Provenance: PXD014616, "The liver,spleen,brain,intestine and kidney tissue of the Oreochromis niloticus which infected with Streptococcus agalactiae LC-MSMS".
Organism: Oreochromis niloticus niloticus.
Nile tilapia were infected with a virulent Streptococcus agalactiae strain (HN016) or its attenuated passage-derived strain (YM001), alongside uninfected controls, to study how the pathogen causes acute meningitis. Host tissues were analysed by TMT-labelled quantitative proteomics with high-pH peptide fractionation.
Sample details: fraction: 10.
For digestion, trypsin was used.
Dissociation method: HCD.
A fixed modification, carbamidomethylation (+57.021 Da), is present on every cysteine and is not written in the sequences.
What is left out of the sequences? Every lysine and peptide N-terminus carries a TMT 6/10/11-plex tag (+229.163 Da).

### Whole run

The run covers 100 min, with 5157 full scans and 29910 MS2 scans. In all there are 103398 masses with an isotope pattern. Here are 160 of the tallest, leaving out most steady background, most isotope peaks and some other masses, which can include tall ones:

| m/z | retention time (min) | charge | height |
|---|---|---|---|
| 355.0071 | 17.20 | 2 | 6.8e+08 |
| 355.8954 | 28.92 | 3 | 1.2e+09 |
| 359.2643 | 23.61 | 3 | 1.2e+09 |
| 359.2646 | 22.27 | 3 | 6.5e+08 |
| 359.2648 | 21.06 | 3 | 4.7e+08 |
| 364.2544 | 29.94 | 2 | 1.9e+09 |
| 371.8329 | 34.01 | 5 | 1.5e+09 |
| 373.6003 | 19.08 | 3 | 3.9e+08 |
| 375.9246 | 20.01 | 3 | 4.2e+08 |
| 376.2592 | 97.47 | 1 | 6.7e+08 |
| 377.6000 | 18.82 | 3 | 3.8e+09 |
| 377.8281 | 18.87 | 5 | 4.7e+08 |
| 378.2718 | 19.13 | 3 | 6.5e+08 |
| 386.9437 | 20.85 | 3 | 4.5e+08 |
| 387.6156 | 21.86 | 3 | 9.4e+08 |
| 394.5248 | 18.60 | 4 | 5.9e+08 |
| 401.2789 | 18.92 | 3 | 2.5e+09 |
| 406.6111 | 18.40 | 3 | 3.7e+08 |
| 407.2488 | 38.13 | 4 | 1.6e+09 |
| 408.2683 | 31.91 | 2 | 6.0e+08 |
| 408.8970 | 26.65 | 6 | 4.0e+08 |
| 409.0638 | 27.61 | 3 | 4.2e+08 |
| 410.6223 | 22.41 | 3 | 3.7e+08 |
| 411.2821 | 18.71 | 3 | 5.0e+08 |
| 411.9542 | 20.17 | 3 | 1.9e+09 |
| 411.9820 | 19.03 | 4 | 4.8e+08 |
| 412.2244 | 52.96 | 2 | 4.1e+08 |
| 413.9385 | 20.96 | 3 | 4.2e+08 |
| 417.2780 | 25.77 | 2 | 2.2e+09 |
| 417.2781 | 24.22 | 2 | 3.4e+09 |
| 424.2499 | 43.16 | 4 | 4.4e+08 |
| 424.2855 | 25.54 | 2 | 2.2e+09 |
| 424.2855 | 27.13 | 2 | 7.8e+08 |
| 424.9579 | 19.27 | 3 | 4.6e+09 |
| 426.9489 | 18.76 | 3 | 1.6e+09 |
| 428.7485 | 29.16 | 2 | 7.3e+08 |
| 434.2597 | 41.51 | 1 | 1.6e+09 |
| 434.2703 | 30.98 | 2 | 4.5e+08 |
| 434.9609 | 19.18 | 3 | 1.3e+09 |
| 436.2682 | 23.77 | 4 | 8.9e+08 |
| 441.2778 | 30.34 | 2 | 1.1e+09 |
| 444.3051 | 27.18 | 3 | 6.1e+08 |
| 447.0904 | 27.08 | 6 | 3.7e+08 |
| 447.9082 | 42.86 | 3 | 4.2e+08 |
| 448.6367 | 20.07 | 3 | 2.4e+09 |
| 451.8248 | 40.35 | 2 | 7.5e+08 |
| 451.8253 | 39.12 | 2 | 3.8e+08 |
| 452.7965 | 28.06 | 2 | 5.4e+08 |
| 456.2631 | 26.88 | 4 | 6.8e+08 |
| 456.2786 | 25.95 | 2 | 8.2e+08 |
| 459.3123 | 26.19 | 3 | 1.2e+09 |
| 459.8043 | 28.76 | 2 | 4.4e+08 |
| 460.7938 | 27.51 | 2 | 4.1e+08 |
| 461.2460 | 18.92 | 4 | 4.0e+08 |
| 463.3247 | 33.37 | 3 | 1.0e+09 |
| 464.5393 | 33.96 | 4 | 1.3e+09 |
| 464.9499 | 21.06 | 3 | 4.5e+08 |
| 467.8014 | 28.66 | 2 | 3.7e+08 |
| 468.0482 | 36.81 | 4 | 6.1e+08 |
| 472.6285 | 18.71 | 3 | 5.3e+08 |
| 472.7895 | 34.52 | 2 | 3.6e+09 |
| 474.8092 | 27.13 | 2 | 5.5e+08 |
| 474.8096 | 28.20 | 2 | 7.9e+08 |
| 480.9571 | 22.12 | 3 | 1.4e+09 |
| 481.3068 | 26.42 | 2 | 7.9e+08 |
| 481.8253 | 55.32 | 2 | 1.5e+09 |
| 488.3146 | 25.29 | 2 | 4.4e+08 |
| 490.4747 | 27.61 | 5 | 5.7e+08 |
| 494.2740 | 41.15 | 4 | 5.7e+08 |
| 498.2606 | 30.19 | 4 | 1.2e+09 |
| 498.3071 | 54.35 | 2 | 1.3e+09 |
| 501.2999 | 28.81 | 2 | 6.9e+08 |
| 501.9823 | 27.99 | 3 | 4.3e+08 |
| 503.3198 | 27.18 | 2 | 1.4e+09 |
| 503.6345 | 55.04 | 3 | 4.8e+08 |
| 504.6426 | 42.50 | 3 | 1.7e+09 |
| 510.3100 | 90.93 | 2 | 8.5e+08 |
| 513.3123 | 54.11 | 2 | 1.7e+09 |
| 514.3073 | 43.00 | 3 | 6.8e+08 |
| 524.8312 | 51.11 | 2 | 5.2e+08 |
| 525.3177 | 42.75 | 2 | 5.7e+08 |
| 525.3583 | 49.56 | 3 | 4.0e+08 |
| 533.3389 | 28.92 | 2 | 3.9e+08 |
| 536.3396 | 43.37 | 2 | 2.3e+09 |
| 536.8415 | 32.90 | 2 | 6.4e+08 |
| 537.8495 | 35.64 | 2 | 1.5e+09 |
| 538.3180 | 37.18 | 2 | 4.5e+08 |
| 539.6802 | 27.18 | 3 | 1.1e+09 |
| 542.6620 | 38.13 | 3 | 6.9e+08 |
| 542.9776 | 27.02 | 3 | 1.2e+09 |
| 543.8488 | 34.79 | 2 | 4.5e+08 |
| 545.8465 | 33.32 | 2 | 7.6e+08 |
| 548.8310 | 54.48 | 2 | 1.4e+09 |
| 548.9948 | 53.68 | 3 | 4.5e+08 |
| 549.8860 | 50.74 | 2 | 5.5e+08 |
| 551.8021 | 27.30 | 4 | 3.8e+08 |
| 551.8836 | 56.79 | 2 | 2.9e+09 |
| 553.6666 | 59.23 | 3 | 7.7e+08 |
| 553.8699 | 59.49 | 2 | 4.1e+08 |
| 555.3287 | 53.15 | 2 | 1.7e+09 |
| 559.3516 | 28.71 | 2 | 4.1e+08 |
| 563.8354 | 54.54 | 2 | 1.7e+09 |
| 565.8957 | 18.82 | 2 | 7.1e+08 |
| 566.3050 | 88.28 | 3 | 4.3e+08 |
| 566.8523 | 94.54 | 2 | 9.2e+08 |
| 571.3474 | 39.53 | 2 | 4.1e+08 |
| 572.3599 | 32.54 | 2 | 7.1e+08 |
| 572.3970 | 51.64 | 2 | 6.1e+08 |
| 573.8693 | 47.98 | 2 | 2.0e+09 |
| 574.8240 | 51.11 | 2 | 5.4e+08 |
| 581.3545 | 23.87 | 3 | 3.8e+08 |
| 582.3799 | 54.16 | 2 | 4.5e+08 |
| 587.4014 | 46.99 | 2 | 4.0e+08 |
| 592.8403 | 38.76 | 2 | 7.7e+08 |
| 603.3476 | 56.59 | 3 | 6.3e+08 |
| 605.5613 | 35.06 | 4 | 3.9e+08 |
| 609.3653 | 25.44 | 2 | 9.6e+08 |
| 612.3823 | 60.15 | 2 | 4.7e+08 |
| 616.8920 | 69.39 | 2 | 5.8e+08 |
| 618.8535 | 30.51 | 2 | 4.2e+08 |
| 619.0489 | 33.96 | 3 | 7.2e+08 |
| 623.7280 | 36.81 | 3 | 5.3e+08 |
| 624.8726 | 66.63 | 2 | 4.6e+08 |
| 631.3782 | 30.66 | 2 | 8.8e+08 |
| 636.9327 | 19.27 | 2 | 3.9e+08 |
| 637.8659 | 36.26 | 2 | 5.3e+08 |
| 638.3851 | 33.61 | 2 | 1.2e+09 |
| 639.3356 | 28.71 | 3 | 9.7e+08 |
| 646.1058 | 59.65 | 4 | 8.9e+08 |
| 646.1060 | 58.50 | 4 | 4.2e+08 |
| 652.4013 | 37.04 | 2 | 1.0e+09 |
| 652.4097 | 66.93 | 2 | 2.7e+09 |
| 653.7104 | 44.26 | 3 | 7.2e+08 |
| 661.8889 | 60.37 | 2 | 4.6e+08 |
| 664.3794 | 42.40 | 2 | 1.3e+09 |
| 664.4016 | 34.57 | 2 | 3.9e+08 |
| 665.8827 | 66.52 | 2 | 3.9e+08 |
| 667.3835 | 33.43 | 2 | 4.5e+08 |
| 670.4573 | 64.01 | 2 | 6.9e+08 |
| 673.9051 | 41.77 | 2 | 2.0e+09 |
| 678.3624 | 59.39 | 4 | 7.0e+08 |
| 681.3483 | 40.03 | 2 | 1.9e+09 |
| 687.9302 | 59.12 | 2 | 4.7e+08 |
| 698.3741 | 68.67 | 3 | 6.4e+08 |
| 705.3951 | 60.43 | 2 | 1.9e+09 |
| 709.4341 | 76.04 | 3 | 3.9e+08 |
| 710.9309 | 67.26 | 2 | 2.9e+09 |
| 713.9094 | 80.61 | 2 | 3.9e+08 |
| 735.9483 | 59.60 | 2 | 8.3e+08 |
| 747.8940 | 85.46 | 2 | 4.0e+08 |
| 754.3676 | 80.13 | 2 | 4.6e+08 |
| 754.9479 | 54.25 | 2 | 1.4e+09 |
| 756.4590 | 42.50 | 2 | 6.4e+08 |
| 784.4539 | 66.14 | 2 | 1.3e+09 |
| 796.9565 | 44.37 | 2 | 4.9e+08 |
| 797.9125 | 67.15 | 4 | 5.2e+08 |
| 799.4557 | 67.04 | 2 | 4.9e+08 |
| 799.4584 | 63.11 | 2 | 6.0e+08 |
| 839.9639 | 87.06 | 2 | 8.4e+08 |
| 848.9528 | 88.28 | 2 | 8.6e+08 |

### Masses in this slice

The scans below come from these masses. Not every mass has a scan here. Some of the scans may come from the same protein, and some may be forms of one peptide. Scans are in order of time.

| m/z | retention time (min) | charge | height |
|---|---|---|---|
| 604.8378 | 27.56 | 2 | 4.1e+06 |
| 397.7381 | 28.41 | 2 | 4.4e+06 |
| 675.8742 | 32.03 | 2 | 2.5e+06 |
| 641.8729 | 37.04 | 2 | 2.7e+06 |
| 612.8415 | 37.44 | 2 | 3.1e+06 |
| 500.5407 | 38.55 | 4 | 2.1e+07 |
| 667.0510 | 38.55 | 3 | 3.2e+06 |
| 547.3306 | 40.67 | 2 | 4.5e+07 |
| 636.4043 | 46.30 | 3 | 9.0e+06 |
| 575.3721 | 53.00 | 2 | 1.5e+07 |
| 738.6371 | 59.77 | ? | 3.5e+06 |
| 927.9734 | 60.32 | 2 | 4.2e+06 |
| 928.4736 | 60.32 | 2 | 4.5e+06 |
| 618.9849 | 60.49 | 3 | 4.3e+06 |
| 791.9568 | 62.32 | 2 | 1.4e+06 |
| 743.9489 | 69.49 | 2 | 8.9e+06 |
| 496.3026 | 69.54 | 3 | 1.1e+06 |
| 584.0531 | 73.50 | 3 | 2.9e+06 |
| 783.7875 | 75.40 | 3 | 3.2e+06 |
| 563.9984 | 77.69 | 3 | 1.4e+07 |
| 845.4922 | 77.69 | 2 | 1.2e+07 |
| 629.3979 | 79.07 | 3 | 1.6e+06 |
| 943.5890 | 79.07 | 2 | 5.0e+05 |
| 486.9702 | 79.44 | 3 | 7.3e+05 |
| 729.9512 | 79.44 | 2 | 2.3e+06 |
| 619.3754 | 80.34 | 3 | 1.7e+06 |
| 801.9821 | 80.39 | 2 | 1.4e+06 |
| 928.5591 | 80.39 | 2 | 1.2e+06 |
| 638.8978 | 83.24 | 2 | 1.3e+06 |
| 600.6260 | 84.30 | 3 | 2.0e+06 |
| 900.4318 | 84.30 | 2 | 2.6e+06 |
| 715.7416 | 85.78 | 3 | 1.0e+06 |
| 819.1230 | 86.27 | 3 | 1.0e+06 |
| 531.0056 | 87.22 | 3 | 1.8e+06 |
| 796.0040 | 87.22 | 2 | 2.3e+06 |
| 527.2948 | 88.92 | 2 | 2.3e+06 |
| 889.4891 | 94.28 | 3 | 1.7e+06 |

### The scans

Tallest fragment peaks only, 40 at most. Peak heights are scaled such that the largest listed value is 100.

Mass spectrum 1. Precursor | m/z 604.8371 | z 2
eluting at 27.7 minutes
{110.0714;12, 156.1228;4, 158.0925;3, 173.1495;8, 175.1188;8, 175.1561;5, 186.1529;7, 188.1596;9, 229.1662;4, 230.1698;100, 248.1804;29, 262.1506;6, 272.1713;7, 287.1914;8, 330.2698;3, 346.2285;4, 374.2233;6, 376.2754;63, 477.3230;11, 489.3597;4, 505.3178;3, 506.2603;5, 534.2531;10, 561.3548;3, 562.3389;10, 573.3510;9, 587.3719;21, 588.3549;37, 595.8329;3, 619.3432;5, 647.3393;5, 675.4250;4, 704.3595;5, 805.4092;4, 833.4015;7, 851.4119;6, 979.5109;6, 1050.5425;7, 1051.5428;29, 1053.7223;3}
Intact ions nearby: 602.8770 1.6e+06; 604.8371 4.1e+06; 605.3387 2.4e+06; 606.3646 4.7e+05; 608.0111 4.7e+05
Peak identities:
230.1698: whole tag
376.2754: y1
534.2531: b3
562.3389: y3
287.1914: b1
833.4015: b6
374.2233: b2
647.3393: b4
506.2603: a3
619.3432: a4
704.3595: b5
675.4250: y4
805.4092: a6
346.2285: a2
595.8329: precursor-H2O++
505.3178: y2
Best match: GSCLGEK, almost certain

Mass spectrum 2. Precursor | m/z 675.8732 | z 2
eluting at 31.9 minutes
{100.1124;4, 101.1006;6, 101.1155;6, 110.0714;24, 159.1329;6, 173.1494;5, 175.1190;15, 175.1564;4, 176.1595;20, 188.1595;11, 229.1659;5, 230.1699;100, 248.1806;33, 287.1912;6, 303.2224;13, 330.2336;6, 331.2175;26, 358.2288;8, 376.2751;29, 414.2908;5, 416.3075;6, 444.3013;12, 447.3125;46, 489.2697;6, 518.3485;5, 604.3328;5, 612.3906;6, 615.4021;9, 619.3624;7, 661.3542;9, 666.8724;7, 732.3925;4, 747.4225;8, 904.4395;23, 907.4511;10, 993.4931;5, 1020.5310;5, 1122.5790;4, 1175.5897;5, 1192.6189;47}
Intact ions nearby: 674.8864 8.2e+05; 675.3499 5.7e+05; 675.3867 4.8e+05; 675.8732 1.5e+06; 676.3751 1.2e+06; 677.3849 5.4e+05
Peak identities:
230.1699: whole tag
447.3125: y2
376.2751: y1
331.2175: b1
904.4395: b7
303.2224: a1
444.3013: b2
907.4511: y7
661.3542: b4
747.4225: y6
666.8724: precursor-H2O++
619.3624: y4
416.3075: a2
604.3328: b3
1020.5310: y8
732.3925: b5
Best match: TLCGAGDAK, almost certain

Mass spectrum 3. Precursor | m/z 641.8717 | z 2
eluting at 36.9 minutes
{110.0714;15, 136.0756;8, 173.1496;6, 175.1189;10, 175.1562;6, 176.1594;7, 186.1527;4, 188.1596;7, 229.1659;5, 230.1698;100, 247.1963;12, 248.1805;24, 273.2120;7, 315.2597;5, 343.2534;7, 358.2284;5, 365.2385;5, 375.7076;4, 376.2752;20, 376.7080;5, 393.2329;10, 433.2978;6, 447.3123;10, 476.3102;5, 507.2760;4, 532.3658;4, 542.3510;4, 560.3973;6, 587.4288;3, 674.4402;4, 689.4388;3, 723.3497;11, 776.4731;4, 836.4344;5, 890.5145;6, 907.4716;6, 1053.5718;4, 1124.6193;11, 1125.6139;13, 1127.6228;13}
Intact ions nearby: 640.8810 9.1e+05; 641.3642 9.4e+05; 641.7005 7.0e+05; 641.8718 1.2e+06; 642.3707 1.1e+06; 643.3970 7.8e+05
Peak identities:
230.1698: whole tag
376.2752: y1
723.3497: b4
447.3123: y2
393.2329: b1
136.0756: Imm-Y
560.3973: y3
890.5145: y6
907.4716: b6
365.2385: a1
836.4344: b5
507.2760: b2
776.4731: y5
689.4388: y4
Best match: YNSELAK, almost certain

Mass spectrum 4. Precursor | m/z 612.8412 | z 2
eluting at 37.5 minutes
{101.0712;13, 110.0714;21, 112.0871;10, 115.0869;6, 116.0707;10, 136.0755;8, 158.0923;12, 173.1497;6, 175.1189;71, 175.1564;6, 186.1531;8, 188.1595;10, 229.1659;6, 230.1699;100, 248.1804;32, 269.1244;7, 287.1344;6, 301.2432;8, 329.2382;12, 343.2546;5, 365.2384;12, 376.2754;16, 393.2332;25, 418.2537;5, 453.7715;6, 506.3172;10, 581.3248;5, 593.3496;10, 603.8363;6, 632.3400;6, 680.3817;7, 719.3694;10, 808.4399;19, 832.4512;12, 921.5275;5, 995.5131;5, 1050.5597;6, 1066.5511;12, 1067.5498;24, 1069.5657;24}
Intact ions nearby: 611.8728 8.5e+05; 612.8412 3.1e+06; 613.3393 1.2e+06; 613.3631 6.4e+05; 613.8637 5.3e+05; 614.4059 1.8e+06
Peak identities:
230.1699: whole tag
175.1189: y1
393.2332: b1
808.4399: b5
101.0712: Imm-Q
158.0923: y1-NH3
365.2384: a1
832.4512: y7
506.3172: b2
593.3496: b3
719.3694: y6
112.0871: Imm-R-NH3
136.0755: Imm-Y
680.3817: b4
603.8363: precursor-H2O++
632.3400: y5
287.1344: y2-NH3
1050.5597: b7
921.5275: b6
Best match: YISSQIER, almost certain

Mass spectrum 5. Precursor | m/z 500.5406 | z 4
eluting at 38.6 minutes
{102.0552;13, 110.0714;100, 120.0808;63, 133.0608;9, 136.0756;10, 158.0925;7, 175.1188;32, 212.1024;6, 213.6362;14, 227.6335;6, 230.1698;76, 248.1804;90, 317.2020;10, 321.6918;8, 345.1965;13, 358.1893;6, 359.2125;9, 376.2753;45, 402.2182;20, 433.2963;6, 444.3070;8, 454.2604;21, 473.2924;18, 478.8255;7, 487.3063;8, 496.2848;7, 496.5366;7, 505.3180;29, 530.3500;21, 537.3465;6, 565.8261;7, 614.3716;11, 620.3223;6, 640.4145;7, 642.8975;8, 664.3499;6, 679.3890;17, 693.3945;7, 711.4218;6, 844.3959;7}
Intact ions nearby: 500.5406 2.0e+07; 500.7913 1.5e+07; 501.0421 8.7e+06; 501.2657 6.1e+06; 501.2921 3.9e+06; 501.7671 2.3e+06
Peak identities:
110.0714: Imm-H
230.1698: whole tag
120.0808: Imm-F
376.2753: y1
454.2604: b2
530.3500: y3
317.2020: b1
642.8975: y7++
444.3070: y4++
496.2848: precursor-NH3++++
496.5366: precursor-NH3++++ iso1
358.1893: b4++
212.1024: internal-NP
433.2963: y2
227.6335: b2++
537.3465: y5++
Best match: SHFNPNWKPGK, almost certain

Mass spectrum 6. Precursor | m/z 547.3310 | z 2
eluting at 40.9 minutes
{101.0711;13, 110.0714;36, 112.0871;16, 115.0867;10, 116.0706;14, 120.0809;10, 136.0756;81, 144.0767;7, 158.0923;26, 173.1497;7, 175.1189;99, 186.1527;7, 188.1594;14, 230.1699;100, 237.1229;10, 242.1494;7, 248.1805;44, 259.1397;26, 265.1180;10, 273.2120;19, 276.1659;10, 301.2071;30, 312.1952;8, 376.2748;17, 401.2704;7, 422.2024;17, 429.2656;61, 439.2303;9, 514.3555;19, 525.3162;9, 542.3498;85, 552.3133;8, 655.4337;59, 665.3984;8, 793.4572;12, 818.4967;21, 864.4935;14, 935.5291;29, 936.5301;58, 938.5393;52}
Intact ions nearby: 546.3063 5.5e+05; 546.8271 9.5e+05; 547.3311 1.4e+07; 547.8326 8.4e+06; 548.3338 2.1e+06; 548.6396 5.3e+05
Peak identities:
230.1699: whole tag
175.1189: y1
542.3498: b3
136.0756: Imm-Y
429.2656: b2
655.4337: b4
301.2071: b1
259.1397: y2-NH3
158.0923: y1-NH3
818.4967: b5
273.2120: a1
514.3555: a3
422.2024: y3-NH3
112.0871: Imm-R-NH3
101.0711: Imm-Q
793.4572: y6
276.1659: y2
237.1229: internal-YT-CO
265.1180: internal-YT
439.2303: y3
665.3984: y5
552.3133: y4
401.2704: a2
242.1494: internal-QL
Best match: AQLIYTR, almost certain

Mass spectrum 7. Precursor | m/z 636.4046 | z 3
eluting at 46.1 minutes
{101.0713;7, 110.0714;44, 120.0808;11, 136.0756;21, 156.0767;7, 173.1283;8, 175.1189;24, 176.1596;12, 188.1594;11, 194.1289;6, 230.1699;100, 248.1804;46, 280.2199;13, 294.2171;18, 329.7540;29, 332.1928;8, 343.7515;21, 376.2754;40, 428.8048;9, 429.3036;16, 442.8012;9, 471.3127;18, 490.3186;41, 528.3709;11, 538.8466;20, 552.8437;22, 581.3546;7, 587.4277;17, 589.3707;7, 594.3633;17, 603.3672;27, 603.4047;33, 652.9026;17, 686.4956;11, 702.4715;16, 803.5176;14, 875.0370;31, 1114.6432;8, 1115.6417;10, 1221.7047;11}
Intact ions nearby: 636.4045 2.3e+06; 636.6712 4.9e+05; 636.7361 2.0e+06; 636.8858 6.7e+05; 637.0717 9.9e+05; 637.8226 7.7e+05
Peak identities:
230.1699: whole tag
490.3186: y2
376.2754: y1
603.4047: y3
603.3672: b7++
552.8437: b6++
343.7515: b2++
136.0756: Imm-Y
294.2171: b1++
471.3127: b5++
652.9026: b8++
594.3633: b7-H2O++
587.4277: b1
702.4715: y4
803.5176: y5
1221.7047: y9
686.4956: b2
442.8012: b4++
Best match: KVPTGYTVINK, almost certain

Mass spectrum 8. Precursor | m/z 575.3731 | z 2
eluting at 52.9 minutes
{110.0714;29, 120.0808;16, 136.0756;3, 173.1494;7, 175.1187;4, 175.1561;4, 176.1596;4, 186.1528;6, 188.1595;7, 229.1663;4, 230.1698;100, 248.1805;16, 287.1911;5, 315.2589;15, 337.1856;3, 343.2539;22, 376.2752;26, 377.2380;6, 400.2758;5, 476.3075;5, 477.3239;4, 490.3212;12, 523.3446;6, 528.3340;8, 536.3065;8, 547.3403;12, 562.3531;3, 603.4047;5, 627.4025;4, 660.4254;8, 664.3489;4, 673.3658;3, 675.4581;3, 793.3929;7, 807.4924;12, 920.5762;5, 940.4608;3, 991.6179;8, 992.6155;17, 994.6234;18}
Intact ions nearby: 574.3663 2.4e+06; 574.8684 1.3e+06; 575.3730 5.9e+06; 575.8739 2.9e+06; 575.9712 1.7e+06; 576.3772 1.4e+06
Peak identities: no assignments
Best match: unidentified

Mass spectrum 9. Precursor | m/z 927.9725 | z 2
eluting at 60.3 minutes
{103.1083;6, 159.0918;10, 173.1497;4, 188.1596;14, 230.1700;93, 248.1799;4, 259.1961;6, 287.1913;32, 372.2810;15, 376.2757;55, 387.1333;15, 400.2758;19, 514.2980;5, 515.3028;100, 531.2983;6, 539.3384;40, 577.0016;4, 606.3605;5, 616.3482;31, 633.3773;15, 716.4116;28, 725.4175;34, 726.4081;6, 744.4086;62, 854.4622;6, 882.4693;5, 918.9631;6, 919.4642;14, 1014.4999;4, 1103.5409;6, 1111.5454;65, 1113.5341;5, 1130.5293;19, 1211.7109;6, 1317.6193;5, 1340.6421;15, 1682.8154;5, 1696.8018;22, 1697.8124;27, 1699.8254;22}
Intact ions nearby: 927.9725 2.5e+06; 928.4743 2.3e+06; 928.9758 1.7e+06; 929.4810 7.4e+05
Peak identities:
515.3028: b3
230.1700: whole tag
1111.5454: y6
744.4086: b5
376.2757: y1
539.3384: y2
725.4175: y3
287.1913: b1
616.3482: b4
716.4116: a5
400.2758: b2
1130.5293: b8
372.2810: a2
1340.6421: y8
387.1333: internal-PCE
919.4642: precursor-NH3++
159.0918: Imm-W
259.1961: a1
918.9631: precursor-H2O++
854.4622: y4
1014.4999: y5
Best match: GLDTQPCEWYK, almost certain

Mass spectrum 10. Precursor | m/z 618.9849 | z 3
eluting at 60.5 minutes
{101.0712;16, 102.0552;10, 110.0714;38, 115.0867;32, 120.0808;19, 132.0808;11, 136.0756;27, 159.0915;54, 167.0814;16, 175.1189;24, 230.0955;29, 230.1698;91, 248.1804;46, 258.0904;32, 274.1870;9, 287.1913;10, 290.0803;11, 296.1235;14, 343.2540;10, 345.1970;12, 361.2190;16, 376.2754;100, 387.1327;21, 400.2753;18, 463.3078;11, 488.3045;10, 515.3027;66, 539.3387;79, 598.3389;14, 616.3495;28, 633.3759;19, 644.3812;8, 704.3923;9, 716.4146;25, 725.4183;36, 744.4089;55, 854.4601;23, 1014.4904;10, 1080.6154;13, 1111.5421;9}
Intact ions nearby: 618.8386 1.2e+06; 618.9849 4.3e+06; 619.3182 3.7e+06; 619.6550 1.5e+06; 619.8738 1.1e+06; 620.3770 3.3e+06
The same neutral mass as scan 9, at another charge and at about the same time. The peaks in common include scan 9's b4, b5, y1, y2, y3, y4, y5 and y6.
Peak identities:
376.2754: y1
230.1698: whole tag
539.3387: y2
515.3027: b3
744.4089: b5
159.0915: Imm-W
725.4183: y3
258.0904: internal-PC
230.0955: internal-PC-CO
616.3495: b4
136.0756: Imm-Y
716.4146: a5
854.4601: y4
387.1327: internal-PCE
400.2753: b2
101.0712: Imm-Q
598.3389: b4-H2O
290.0803: internal-CE
102.0552: Imm-E
287.1913: b1
1014.4904: y5
1111.5421: y6
Best match: GLDTQPCEWYK, almost certain

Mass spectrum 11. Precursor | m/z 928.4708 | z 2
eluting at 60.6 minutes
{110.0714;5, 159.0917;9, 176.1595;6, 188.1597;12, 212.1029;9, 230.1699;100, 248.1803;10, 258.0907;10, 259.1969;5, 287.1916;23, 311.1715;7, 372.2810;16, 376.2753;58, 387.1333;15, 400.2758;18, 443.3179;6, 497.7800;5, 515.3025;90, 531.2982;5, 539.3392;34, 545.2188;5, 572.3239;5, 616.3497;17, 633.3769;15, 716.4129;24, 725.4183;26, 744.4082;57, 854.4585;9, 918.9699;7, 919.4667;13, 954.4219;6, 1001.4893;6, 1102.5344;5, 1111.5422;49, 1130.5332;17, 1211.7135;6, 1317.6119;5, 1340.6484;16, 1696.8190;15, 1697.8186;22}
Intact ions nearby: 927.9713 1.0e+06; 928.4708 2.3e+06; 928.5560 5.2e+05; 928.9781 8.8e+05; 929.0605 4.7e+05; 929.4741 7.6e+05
Peak identities:
230.1699: whole tag
515.3025: b3
376.2753: y1
744.4082: b5
1111.5422: y6
539.3392: y2
725.4183: y3
716.4129: a5
287.1916: b1
400.2758: b2
616.3497: b4
1130.5332: b8
1340.6484: y8
372.2810: a2
387.1333: internal-PCE
919.4667: precursor-NH3++
258.0907: internal-PC
159.0917: Imm-W
854.4585: y4
918.9699: precursor-H2O++
1001.4893: b7
259.1969: a1
1102.5344: a8
Best match: GLDTQPCEWYK picked at isotope +1, highly likely

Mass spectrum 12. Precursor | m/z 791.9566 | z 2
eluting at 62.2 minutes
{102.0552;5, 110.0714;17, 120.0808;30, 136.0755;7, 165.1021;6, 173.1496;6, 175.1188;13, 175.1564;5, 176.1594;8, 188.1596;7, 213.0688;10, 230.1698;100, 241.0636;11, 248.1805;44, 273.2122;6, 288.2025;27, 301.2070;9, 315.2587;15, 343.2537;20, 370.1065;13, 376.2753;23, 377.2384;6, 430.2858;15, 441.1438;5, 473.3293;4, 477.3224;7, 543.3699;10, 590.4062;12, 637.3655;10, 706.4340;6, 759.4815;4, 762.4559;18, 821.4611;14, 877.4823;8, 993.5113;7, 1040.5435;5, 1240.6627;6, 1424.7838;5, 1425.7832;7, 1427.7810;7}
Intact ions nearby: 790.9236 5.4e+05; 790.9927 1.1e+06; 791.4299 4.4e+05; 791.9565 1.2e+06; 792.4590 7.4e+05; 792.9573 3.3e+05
Peak identities:
230.1698: whole tag
376.2753: y1
343.2537: b1
762.4559: y5
430.2858: b2
315.2587: a1
821.4611: b5
590.4062: y3
543.3699: b3
877.4823: y6
477.3224: y2
993.5113: b7
136.0755: Imm-Y
706.4340: b4
1240.6627: y9
1040.5435: y7
Best match: ISLYN(deam)GDITK, almost certain

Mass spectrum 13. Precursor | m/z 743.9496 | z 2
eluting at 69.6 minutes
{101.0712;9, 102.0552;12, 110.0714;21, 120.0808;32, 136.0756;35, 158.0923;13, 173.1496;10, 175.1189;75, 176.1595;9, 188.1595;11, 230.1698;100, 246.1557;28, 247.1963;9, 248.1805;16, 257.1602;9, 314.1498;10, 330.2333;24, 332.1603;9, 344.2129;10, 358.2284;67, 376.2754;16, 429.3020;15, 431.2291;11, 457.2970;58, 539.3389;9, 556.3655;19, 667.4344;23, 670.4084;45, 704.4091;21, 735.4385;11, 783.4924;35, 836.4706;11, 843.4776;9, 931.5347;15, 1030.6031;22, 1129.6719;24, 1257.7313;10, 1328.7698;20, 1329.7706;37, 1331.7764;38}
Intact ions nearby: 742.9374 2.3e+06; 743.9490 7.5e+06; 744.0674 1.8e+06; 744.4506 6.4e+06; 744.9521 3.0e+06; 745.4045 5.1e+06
Peak identities:
230.1698: whole tag
175.1189: y1
358.2284: b1
457.2970: b2
670.4084: b4
783.4924: b5
120.0808: Imm-F
330.2333: a1
1129.6719: y10
1030.6031: y9
704.4091: y6
556.3655: b3
931.5347: y8
429.3020: a2
158.0923: y1-NH3
431.2291: internal-PSFV
735.4385: precursor-NH3++
314.1498: internal-PSF-H2O
332.1603: internal-PSF
257.1602: y2-NH3
539.3389: b3-NH3
101.0712: Imm-Q
Best match: QVVNIPSFVVR, almost certain

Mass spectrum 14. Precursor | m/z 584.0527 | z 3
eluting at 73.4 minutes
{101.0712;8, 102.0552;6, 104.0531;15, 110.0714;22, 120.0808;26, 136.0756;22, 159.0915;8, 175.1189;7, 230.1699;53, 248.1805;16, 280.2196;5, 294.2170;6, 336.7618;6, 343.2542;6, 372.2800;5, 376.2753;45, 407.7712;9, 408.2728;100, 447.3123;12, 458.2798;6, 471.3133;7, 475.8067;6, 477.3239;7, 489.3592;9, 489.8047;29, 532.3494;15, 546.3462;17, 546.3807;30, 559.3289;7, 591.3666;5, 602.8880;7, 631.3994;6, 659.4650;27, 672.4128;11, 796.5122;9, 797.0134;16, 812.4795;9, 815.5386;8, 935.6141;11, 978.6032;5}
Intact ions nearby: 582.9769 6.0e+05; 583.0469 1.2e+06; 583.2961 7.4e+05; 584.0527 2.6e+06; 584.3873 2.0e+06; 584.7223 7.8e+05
Peak identities:
408.2728: b3++
230.1699: whole tag
376.2753: y1
546.3807: y3
489.8047: b4++
659.4650: y4
136.0756: Imm-Y
546.3462: b5++
935.6141: y6
489.3592: y2
815.5386: b3
602.8880: b6++
294.2170: b1++
631.3994: b7++
978.6032: b4
Best match: KLDYILGLK, almost certain

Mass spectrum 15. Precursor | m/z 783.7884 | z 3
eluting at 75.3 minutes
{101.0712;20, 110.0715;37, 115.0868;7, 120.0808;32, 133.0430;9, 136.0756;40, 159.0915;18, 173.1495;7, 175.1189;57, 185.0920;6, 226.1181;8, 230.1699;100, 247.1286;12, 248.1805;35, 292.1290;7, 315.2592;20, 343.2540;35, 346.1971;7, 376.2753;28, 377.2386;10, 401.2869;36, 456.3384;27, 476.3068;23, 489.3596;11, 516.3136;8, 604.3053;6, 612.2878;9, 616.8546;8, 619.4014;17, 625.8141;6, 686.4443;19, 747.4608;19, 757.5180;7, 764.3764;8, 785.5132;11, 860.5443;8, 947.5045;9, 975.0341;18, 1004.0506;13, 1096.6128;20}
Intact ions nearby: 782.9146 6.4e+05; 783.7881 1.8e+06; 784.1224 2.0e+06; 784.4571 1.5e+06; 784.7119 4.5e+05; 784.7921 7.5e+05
Peak identities:
230.1699: whole tag
175.1189: y1
136.0756: Imm-Y
401.2869: y3
343.2540: b1
456.3384: b2
315.2592: a1
101.0712: Imm-Q
747.4608: b4
975.0341: b12++
619.4014: b3
1004.0506: y14++
947.5045: y13++
616.8546: y8++
860.5443: b5
516.3136: y4
292.1290: internal-YQ
Best match: ILYQLQETEKEDIIR, almost certain

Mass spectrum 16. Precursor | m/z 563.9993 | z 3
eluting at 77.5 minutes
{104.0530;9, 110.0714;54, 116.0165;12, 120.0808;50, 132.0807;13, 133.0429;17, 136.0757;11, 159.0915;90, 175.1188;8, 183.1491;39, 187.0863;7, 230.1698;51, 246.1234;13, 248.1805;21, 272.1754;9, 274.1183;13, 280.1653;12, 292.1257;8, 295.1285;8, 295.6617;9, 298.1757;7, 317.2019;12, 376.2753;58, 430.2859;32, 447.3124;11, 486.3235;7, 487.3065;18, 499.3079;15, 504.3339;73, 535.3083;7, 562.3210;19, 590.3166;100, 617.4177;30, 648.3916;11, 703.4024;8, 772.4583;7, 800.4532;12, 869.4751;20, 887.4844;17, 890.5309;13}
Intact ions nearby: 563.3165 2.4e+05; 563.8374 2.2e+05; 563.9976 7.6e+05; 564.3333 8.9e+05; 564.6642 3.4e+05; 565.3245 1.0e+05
Peak identities:
590.3166: b3
159.0915: Imm-W
504.3339: y2
376.2753: y1
230.1698: whole tag
430.2859: b2
617.4177: y3
869.4751: b6-H2O
562.3210: a3
487.3065: y2-NH3
133.0429: Imm-C(cam)
887.4844: b6
274.1183: internal-SW
246.1234: internal-SW-CO
890.5309: y5
280.1653: internal-PIS-H2O
317.2019: b1
800.4532: b5
486.3235: y2-H2O
298.1757: internal-PIS
772.4583: a5
Best match: SLCPISWIQK, almost certain

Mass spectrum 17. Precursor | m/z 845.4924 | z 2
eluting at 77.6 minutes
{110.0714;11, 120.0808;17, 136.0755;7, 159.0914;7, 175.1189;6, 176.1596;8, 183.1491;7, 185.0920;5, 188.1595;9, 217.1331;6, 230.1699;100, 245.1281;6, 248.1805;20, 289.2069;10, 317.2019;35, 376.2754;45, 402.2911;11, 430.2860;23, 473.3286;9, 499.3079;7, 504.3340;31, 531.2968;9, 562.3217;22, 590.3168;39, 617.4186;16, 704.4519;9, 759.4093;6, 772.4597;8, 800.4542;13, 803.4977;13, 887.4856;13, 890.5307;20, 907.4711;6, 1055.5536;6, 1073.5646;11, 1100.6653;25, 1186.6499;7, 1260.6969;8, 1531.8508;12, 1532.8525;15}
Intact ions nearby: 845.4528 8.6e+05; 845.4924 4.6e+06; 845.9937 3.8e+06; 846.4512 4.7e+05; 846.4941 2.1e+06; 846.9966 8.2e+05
Same neutral mass as scan 16, at another charge and at about the same time. Recurring here: scan 16's b2, b3, b5, b6, y1, y2, y3 and y5.
Peak identities:
230.1699: whole tag
376.2754: y1
590.3168: b3
317.2019: b1
504.3340: y2
1100.6653: y7
430.2860: b2
562.3217: a3
890.5307: y5
617.4186: y3
803.4977: y4
887.4856: b6
800.4542: b5
402.2911: a2
1073.5646: b7
289.2069: a1
772.4597: a5
1260.6969: y8
159.0914: Imm-W
1186.6499: b8
1055.5536: b7-H2O
Best match: SLCPISWIQK, almost certain

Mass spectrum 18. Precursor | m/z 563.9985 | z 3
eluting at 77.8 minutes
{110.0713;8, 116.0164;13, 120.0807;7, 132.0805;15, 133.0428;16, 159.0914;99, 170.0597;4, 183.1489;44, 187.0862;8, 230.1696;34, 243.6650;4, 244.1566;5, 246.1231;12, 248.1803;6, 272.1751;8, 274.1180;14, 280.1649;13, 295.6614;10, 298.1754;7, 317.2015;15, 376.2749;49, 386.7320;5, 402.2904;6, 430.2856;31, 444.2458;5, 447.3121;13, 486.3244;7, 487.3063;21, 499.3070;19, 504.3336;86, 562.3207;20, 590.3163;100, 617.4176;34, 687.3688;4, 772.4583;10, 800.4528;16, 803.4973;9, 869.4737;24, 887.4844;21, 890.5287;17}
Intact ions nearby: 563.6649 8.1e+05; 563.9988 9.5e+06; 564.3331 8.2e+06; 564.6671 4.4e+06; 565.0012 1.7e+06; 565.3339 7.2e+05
Same precursor as scan 16 and at about the same time. Recurring here: that scan's b2, b3, b5, b6, y1, y2, y3 and y5.
Peak identities:
590.3163: b3
159.0914: Imm-W
504.3336: y2
376.2749: y1
230.1696: whole tag
617.4176: y3
430.2856: b2
869.4737: b6-H2O
887.4844: b6
487.3063: y2-NH3
562.3207: a3
890.5287: y5
800.4528: b5
133.0428: Imm-C(cam)
317.2015: b1
274.1180: internal-SW
280.1649: internal-PIS-H2O
246.1231: internal-SW-CO
772.4583: a5
803.4973: y4
486.3244: y2-H2O
298.1754: internal-PIS
402.2904: a2
244.1566: y2-NH3++
687.3688: b4
Best match: SLCPISWIQK, almost certain

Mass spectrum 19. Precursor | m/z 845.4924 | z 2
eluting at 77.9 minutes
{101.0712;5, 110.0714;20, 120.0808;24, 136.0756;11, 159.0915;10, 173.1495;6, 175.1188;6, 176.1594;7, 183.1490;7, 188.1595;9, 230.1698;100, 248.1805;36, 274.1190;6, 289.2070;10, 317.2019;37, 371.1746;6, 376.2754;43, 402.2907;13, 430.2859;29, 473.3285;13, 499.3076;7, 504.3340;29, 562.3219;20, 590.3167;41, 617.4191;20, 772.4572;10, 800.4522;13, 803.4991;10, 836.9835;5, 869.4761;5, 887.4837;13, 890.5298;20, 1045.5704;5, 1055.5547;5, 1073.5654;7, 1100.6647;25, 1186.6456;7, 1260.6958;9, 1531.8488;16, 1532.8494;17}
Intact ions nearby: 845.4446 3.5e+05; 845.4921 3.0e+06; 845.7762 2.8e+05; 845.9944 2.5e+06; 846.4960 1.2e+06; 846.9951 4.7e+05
Same precursor as scan 17 and at about the same time. Recurring here: scan 17's b8, y1, y2, y3, y4, y5, y7 and y8.
Peak identities:
230.1698: whole tag
376.2754: y1
590.3167: b3
317.2019: b1
504.3340: y2
430.2859: b2
1100.6647: y7
617.4191: y3
890.5298: y5
562.3219: a3
887.4837: b6
800.4522: b5
402.2907: a2
289.2070: a1
159.0915: Imm-W
803.4991: y4
772.4572: a5
1260.6958: y8
1073.5654: b7
1186.6456: b8
274.1190: internal-SW
371.1746: internal-LCP
836.9835: precursor-NH3++
1055.5547: b7-H2O
101.0712: Imm-Q
1045.5704: a7
869.4761: b6-H2O
Best match: SLCPISWIQK, almost certain

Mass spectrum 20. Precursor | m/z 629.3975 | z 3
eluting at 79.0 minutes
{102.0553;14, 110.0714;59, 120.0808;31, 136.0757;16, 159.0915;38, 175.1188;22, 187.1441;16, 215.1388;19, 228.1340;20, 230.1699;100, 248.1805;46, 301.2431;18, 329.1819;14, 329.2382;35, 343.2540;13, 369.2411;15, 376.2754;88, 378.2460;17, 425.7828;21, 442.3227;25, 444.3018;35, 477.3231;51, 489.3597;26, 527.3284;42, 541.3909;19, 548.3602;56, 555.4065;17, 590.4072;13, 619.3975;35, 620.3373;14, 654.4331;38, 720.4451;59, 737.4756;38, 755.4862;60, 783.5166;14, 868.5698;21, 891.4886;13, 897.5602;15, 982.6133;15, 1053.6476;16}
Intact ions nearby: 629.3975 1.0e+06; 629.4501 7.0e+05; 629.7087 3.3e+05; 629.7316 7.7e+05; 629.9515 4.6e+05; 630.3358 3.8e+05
Peak identities:
230.1699: whole tag
376.2754: y1
755.4862: b5
720.4451: y5
548.3602: y3
477.3231: y2
654.4331: b4
737.4756: b5-H2O
619.3975: y4
444.3018: b2
868.5698: b6
228.1340: internal-LN
215.1388: internal-IT
1053.6476: b8
187.1441: internal-IT-CO
982.6133: b7
329.1819: internal-TLN
343.2540: b1
Best match: LTPITLNAITAATK, almost certain

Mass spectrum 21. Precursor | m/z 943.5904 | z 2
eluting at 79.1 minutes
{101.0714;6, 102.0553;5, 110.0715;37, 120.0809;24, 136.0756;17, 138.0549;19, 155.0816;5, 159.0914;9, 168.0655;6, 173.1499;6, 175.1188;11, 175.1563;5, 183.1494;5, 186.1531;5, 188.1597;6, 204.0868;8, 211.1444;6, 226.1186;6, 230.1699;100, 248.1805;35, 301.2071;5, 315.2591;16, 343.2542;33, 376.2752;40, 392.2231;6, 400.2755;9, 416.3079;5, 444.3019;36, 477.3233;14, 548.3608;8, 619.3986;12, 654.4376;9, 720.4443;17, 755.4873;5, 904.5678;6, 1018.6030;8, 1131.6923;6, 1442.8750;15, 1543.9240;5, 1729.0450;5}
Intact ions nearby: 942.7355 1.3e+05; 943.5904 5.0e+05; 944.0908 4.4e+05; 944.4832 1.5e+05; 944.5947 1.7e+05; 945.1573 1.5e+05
Same neutral mass as scan 20, in a different charge state and at about the same time. Recurring here: scan 20's b2, b4, b5, y1, y2, y3, y4 and y5.
Peak identities:
230.1699: whole tag
376.2752: y1
444.3019: b2
343.2542: b1
720.4443: y5
315.2591: a1
1442.8750: y12
477.3233: y2
619.3986: y4
654.4376: b4
1018.6030: y8
548.3608: y3
211.1444: internal-PI
904.5678: y7
1131.6923: y9
183.1494: internal-PI-CO
1543.9240: y13
416.3079: a2
755.4873: b5
Best match: LTPITLNAITAATK, almost certain

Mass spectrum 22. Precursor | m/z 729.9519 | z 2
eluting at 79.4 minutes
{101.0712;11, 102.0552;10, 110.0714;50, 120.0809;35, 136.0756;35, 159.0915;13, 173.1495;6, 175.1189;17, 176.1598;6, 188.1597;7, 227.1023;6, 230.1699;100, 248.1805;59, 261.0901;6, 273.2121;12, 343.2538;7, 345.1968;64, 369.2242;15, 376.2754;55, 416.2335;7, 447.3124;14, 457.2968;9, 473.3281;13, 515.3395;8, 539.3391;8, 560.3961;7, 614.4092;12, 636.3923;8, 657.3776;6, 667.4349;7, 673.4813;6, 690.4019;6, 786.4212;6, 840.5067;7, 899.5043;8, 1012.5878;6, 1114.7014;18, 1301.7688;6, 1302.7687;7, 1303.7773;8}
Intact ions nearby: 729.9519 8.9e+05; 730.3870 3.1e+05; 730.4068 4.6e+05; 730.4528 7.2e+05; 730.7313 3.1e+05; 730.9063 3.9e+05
Peak identities:
230.1699: whole tag
345.1968: b1
376.2754: y1
1114.7014: y8
447.3124: y2
101.0712: Imm-Q
102.0552: Imm-E
899.5043: b6
416.2335: b2
560.3961: y3
786.4212: b5
1012.5878: b7
657.3776: b4
673.4813: y4
Best match: N(deam)ALQELLAK, almost certain

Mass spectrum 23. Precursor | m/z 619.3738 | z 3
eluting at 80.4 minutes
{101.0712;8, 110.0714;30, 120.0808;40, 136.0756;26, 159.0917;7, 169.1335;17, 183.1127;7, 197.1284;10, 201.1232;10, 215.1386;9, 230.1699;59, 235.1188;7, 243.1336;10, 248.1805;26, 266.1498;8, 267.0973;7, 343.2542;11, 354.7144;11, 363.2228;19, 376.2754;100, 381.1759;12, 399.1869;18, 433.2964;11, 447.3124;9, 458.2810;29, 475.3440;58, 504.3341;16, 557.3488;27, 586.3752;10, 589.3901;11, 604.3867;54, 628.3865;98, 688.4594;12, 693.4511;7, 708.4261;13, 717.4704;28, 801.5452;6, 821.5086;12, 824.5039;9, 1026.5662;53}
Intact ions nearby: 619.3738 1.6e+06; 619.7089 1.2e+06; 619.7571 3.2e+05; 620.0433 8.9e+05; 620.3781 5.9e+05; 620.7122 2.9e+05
Peak identities:
376.2754: y1
628.3865: b4
230.1699: whole tag
475.3440: y2
604.3867: y3
1026.5662: b8
458.2810: b2
717.4704: y4
557.3488: b3
399.1869: internal-PVSD
169.1335: internal-PV-CO
343.2542: b1
197.1284: internal-PV
243.1336: internal-IE
586.3752: y3-H2O
824.5039: b6
215.1386: internal-IE-CO
Best match: LDVAPVSDIIEVK, almost certain

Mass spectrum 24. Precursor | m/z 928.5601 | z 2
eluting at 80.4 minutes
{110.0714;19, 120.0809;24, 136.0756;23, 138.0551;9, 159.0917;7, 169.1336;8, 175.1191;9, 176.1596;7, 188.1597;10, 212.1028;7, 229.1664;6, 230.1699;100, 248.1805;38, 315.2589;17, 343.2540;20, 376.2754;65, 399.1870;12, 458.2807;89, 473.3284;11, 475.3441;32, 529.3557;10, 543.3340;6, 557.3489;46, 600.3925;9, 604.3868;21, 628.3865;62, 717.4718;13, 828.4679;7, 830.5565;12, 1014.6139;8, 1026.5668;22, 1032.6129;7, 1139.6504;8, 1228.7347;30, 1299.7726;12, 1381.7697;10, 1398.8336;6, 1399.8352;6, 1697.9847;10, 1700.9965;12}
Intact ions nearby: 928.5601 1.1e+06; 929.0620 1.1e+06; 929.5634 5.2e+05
The same neutral mass as scan 23, in a different charge state and at about the same time. The peaks in common include that scan's b2, b3, b4, b8, y1, y2, y3 and y4.
Peak identities:
230.1699: whole tag
458.2807: b2
376.2754: y1
628.3865: b4
557.3489: b3
475.3441: y2
1228.7347: y9
1026.5668: b8
604.3868: y3
343.2540: b1
315.2589: a1
717.4718: y4
1299.7726: y10
830.5565: y5
399.1870: internal-PVSD
529.3557: a3
1381.7697: b11
600.3925: a4
1139.6504: b9
1032.6129: y7
1399.8352: y11 iso1
1398.8336: y11
Best match: LDVAPVSDIIEVK, almost certain

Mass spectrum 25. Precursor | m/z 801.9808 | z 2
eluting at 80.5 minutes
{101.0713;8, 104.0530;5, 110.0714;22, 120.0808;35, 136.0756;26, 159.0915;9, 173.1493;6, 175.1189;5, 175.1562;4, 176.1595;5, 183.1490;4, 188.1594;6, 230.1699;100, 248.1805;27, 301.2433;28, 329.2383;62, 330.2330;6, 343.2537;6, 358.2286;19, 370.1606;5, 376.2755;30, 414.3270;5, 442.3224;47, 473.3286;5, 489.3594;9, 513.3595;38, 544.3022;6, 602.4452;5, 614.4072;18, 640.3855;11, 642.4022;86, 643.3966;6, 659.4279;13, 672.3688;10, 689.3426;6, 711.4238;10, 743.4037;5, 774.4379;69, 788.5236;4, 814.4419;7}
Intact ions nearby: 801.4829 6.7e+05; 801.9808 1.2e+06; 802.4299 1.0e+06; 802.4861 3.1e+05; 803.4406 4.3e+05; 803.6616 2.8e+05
Peak identities:
230.1699: whole tag
376.2755: y1
358.2286: b1
672.3688: b3
159.0915: Imm-W
489.3594: y2
101.0713: Imm-Q
814.4419: b5
544.3022: b2
330.2330: a1
602.4452: y3
743.4037: b4
788.5236: y4
Best match: QWQAAWLLK picked at isotope +1, highly likely

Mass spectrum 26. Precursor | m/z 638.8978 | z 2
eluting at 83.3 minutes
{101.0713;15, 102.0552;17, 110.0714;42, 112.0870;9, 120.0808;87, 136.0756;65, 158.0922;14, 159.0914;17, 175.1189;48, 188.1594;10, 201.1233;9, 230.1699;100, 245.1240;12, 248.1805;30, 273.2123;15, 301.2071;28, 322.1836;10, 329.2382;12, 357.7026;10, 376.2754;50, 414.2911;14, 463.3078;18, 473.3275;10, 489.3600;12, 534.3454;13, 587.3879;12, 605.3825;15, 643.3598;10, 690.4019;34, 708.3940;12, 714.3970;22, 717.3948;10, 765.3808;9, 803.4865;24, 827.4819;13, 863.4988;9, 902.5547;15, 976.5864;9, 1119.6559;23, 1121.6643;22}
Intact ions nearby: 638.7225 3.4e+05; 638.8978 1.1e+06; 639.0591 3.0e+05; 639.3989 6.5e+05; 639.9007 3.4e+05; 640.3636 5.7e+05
Peak identities:
230.1699: whole tag
120.0808: Imm-F
175.1189: y1
690.4019: b4
301.2071: b1
803.4865: b5
102.0552: Imm-E
273.2123: a1
902.5547: b6
414.2911: b2
158.0922: y1-NH3
245.1240: y2-NH3
587.3879: y5
863.4988: y7
112.0870: Imm-R-NH3
976.5864: y8
Best match: AIFEIVLSR, almost certain

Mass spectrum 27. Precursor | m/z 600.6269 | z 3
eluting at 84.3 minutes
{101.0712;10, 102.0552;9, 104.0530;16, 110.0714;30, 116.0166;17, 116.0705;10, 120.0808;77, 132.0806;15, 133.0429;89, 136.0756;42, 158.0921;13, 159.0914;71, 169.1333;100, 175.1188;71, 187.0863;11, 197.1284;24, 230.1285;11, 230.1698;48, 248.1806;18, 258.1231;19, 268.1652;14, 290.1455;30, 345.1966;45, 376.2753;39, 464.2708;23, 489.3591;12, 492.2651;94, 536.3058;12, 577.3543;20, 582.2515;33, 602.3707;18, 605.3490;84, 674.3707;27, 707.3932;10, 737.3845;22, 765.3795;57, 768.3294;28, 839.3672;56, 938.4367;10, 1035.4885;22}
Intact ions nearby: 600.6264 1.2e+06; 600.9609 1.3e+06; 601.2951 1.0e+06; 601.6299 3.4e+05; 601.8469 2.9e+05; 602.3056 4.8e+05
Peak identities:
169.1333: internal-PV-CO
492.2651: b2
133.0429: Imm-C(cam)
605.3490: b3
120.0808: Imm-F
159.0914: Imm-W
175.1188: y1
765.3795: b4
839.3672: y6
230.1698: whole tag
345.1966: b1
136.0756: Imm-Y
582.2515: y4
290.1455: y2
768.3294: y5
197.1284: internal-PV
464.2708: a2
737.3845: a4
1035.4885: y8
577.3543: a3
258.1231: internal-AW
268.1652: internal-PVA
158.0921: y1-NH3
230.1285: internal-AW-CO
938.4367: y7
102.0552: Imm-E
Best match: DFLCPVAWYEDR, almost certain

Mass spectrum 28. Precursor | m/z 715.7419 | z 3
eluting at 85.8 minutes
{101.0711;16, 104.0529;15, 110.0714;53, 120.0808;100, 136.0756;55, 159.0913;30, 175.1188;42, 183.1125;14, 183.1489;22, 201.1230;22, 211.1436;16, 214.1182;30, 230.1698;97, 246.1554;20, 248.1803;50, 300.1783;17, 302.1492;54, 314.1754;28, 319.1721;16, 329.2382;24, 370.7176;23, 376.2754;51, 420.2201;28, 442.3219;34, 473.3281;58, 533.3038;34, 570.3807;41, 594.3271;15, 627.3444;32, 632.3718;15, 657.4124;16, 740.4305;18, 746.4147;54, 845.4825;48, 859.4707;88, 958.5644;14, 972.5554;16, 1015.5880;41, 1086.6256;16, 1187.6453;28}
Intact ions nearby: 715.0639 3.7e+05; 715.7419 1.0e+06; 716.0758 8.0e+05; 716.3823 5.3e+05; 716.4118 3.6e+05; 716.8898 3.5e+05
Peak identities:
230.1698: whole tag
859.4707: b6
302.1492: y3-NH3
746.4147: y7
845.4825: y8
175.1188: y1
570.3807: b3
1015.5880: y10
533.3038: y5
442.3219: b2
214.1182: internal-VN
420.2201: y4
1187.6453: b10
329.2382: b1
201.1230: internal-LS
972.5554: b7
1086.6256: y11
657.4124: b4
101.0711: Imm-Q
319.1721: y3
632.3718: y6
958.5644: y9
183.1125: internal-LS-H2O
Best match: VLQSSDLSAGLVNVITGSR, almost certain

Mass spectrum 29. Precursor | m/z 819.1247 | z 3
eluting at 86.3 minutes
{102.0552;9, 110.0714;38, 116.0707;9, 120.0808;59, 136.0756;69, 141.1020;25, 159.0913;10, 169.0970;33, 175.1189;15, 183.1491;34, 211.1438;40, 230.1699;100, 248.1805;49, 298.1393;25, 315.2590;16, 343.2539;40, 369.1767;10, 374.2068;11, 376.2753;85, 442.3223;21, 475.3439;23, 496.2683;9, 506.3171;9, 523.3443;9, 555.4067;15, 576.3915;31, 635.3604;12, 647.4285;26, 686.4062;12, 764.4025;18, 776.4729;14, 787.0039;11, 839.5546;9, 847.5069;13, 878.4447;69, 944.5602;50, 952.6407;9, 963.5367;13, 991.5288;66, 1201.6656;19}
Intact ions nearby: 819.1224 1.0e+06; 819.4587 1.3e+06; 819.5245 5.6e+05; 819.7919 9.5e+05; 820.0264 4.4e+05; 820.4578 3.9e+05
Peak identities:
230.1699: whole tag
376.2753: y1
136.0756: Imm-Y
878.4447: b5
991.5288: b6
120.0808: Imm-F
944.5602: y7
211.1438: internal-LP
343.2539: b1
183.1491: internal-LP-CO
169.0970: internal-PA
576.3915: y3
647.4285: y4
298.1393: internal-PAE
141.1020: internal-PA-CO
475.3439: y2
1201.6656: b8
764.4025: b4
315.2590: a1
776.4729: y5
847.5069: y6
963.5367: a6
635.3604: b3
374.2068: internal-PLY
369.1767: internal-PAEA
102.0552: Imm-E
506.3171: b2
Best match: LYEENLPLYFPAEATVK, almost certain

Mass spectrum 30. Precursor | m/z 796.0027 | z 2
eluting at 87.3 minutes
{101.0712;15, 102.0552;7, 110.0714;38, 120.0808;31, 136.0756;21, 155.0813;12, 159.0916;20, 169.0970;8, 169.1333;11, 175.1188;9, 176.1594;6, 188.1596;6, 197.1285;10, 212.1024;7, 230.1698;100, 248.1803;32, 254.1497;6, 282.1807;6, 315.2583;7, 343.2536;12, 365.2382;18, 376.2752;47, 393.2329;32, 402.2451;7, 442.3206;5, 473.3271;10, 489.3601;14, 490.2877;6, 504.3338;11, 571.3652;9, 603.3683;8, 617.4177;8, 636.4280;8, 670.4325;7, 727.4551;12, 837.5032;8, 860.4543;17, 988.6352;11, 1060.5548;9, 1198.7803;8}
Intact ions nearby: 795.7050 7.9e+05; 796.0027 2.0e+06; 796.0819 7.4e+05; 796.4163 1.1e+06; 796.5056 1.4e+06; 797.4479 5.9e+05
Peak identities:
230.1698: whole tag
376.2752: y1
393.2329: b1
120.0808: Imm-F
136.0756: Imm-Y
365.2382: a1
489.3601: y2
988.6352: y7
1198.7803: y9
603.3683: b3
636.4280: y3
282.1807: internal-LPA
490.2877: b2
Best match: YPLPALAFIK, almost certain

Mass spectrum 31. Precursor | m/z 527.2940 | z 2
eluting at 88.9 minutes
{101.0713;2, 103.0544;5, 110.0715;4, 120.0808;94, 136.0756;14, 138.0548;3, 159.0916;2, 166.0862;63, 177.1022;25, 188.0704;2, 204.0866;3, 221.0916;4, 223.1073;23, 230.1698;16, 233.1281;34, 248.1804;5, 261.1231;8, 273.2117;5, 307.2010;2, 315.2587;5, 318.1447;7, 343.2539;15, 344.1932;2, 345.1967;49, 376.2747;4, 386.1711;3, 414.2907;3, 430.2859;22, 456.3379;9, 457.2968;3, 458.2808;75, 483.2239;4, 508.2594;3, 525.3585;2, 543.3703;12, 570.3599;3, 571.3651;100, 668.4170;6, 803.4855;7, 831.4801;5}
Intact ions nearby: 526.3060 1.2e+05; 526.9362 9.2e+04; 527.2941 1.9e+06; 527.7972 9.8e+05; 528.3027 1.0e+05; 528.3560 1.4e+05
Peak identities:
571.3651: b3
120.0808: Imm-F
458.2808: b2
166.0862: y1
345.1967: b1
233.1281: internal-PY-CO
223.1073: y2
430.2859: a2
230.1698: whole tag
136.0756: Imm-Y
543.3703: a3
261.1231: internal-PY
318.1447: internal-PYG
803.4855: a5
668.4170: b4
831.4801: b5
221.0916: internal-YG
483.2239: y4
386.1711: y3
Best match: DLLPYGF, almost certain

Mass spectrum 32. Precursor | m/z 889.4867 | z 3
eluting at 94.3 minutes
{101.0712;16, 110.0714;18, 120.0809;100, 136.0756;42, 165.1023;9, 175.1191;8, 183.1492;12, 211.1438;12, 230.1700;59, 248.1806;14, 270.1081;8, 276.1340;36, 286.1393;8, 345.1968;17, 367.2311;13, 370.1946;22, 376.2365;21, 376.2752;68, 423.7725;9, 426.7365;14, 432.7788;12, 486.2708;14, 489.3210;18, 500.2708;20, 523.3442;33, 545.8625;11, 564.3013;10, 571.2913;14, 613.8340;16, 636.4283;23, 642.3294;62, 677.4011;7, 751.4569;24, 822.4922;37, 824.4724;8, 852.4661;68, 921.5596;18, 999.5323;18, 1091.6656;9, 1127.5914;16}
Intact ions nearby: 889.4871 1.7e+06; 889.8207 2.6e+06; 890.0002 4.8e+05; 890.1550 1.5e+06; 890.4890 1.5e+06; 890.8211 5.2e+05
Peak identities:
120.0809: Imm-F
376.2752: y1
852.4661: b6
642.3294: b4
230.1700: whole tag
136.0756: Imm-Y
822.4922: y5
276.1340: internal-FQ
523.3442: y2
751.4569: y4
636.4283: y3
921.5596: y6
999.5323: b7
345.1968: b1
101.0712: Imm-Q
1127.5914: b8
571.2913: b3
486.2708: internal-PIFQ
183.1492: internal-PI-CO
211.1438: internal-PI
1091.6656: y8
824.4724: a6
286.1393: internal-VAD
Best match: DPEAPIFQVADYGLVADLFK, almost certain

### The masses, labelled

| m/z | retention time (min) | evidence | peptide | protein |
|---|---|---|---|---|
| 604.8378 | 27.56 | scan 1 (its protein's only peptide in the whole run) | GSCLGEK | eng (rests on one peptide) |
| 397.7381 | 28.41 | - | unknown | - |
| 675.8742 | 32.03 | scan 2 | TLCGAGDAK | HGD |
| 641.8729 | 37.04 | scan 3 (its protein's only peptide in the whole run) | YNSELAK | FIS1 (rests on one peptide) |
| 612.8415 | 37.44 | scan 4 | YISSQIER | SNRNP200 |
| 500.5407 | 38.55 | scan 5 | SHFNPNWKPGK | HGD |
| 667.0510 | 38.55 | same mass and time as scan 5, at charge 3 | SHFNPNWKPGK | HGD |
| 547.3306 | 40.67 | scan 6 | AQLIYTR | RPS25 |
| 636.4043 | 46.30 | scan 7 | KVPTGYTVINK | HGD |
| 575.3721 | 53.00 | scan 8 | unknown | - |
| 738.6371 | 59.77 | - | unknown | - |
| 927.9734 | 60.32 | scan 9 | GLDTQPCEWYK | Cytochrome c oxidase subunit (I3KVG2) |
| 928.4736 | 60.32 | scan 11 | GLDTQPCEWYK picked at isotope +1 | Cytochrome c oxidase subunit (I3KVG2) |
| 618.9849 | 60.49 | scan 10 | GLDTQPCEWYK | Cytochrome c oxidase subunit (I3KVG2) |
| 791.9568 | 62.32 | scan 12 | ISLYN(deam)GDITK | macrod1 |
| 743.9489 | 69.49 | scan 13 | QVVNIPSFVVR | RPS9 |
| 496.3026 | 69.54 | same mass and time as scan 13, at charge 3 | QVVNIPSFVVR | RPS9 |
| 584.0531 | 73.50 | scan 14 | KLDYILGLK | RPS9 |
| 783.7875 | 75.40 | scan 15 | ILYQLQETEKEDIIR | SNRNP200 |
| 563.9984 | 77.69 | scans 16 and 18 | SLCPISWIQK | Cytochrome c oxidase subunit (I3KVG2) |
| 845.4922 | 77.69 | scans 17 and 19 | SLCPISWIQK | Cytochrome c oxidase subunit (I3KVG2) |
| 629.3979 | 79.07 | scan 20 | LTPITLNAITAATK | ETFA |
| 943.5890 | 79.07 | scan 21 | LTPITLNAITAATK | ETFA |
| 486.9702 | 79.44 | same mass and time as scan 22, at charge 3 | N(deam)ALQELLAK | RPS25 |
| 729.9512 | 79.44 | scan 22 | N(deam)ALQELLAK | RPS25 |
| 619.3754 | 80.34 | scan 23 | LDVAPVSDIIEVK | ETFA |
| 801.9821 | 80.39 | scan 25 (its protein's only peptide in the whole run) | QWQAAWLLK picked at isotope +1 | DERA (rests on one peptide) |
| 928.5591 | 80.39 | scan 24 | LDVAPVSDIIEVK | ETFA |
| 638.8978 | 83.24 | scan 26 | AIFEIVLSR | SNRNP200 |
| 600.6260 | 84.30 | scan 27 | DFLCPVAWYEDR | HGD |
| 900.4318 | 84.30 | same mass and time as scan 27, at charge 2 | DFLCPVAWYEDR | HGD |
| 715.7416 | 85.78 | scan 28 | VLQSSDLSAGLVNVITGSR | aldh16a1 |
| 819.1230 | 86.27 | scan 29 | LYEENLPLYFPAEATVK | macrod1 |
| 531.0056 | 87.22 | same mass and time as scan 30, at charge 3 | YPLPALAFIK | aldh16a1 |
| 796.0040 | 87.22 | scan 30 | YPLPALAFIK | aldh16a1 |
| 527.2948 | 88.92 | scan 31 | DLLPYGF | SNRNP200 |
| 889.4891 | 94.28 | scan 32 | DPEAPIFQVADYGLVADLFK | ETFA |

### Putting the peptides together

- Scans 2, 5, 7 and 27: 4 peptides of Homogentisate 1,2-dioxygenase (HGD, A0A669CLR0). These scans cover residues 132-140, 240-262 and 446-456 of its 457 residues.
- Scans 4, 15, 26 and 31: 4 peptides of U5 small nuclear ribonucleoprotein 200 kDa helicase (SNRNP200, I3JX75). These scans cover residues 359-373, 774-780, 1092-1100 and 1474-1481 of its 2136 residues.
- Scans 6 and 22: 2 peptides of 40S ribosomal protein S25 (RPS25, I3JD93). These scans cover residues 89-97 and 108-114 of its 128 residues.
- Scans 9, 10, 11, 16, 17, 18 and 19: 2 peptides of Cytochrome c oxidase subunit (LOC100692674, I3KVG2). These scans cover residues 48-58 and 63-72 of its 86 residues.
- Scans 12 and 29: 2 peptides of Mono-ADP ribosylhydrolase 1 (macrod1, A0A669CJI8). These scans cover residues 191-200 and 350-366 of its 369 residues.
- Scans 13 and 14: 2 peptides of Small ribosomal subunit protein uS4 (RPS9, A0A669CQK6). These scans cover residues 93-101 and 140-150 of its 194 residues.
- Scans 20, 21, 23, 24 and 32: 3 peptides of Electron transfer flavoprotein subunit alpha (ETFA, A0A669CIY5). These scans cover residues 34-47, 128-140 and 303-322 of its 346 residues.
- Scans 28 and 30: 2 peptides of Aldehyde dehydrogenase 16 family, member A1 (aldh16a1, A0A669BSA0). These scans cover residues 693-721 of its 801 residues.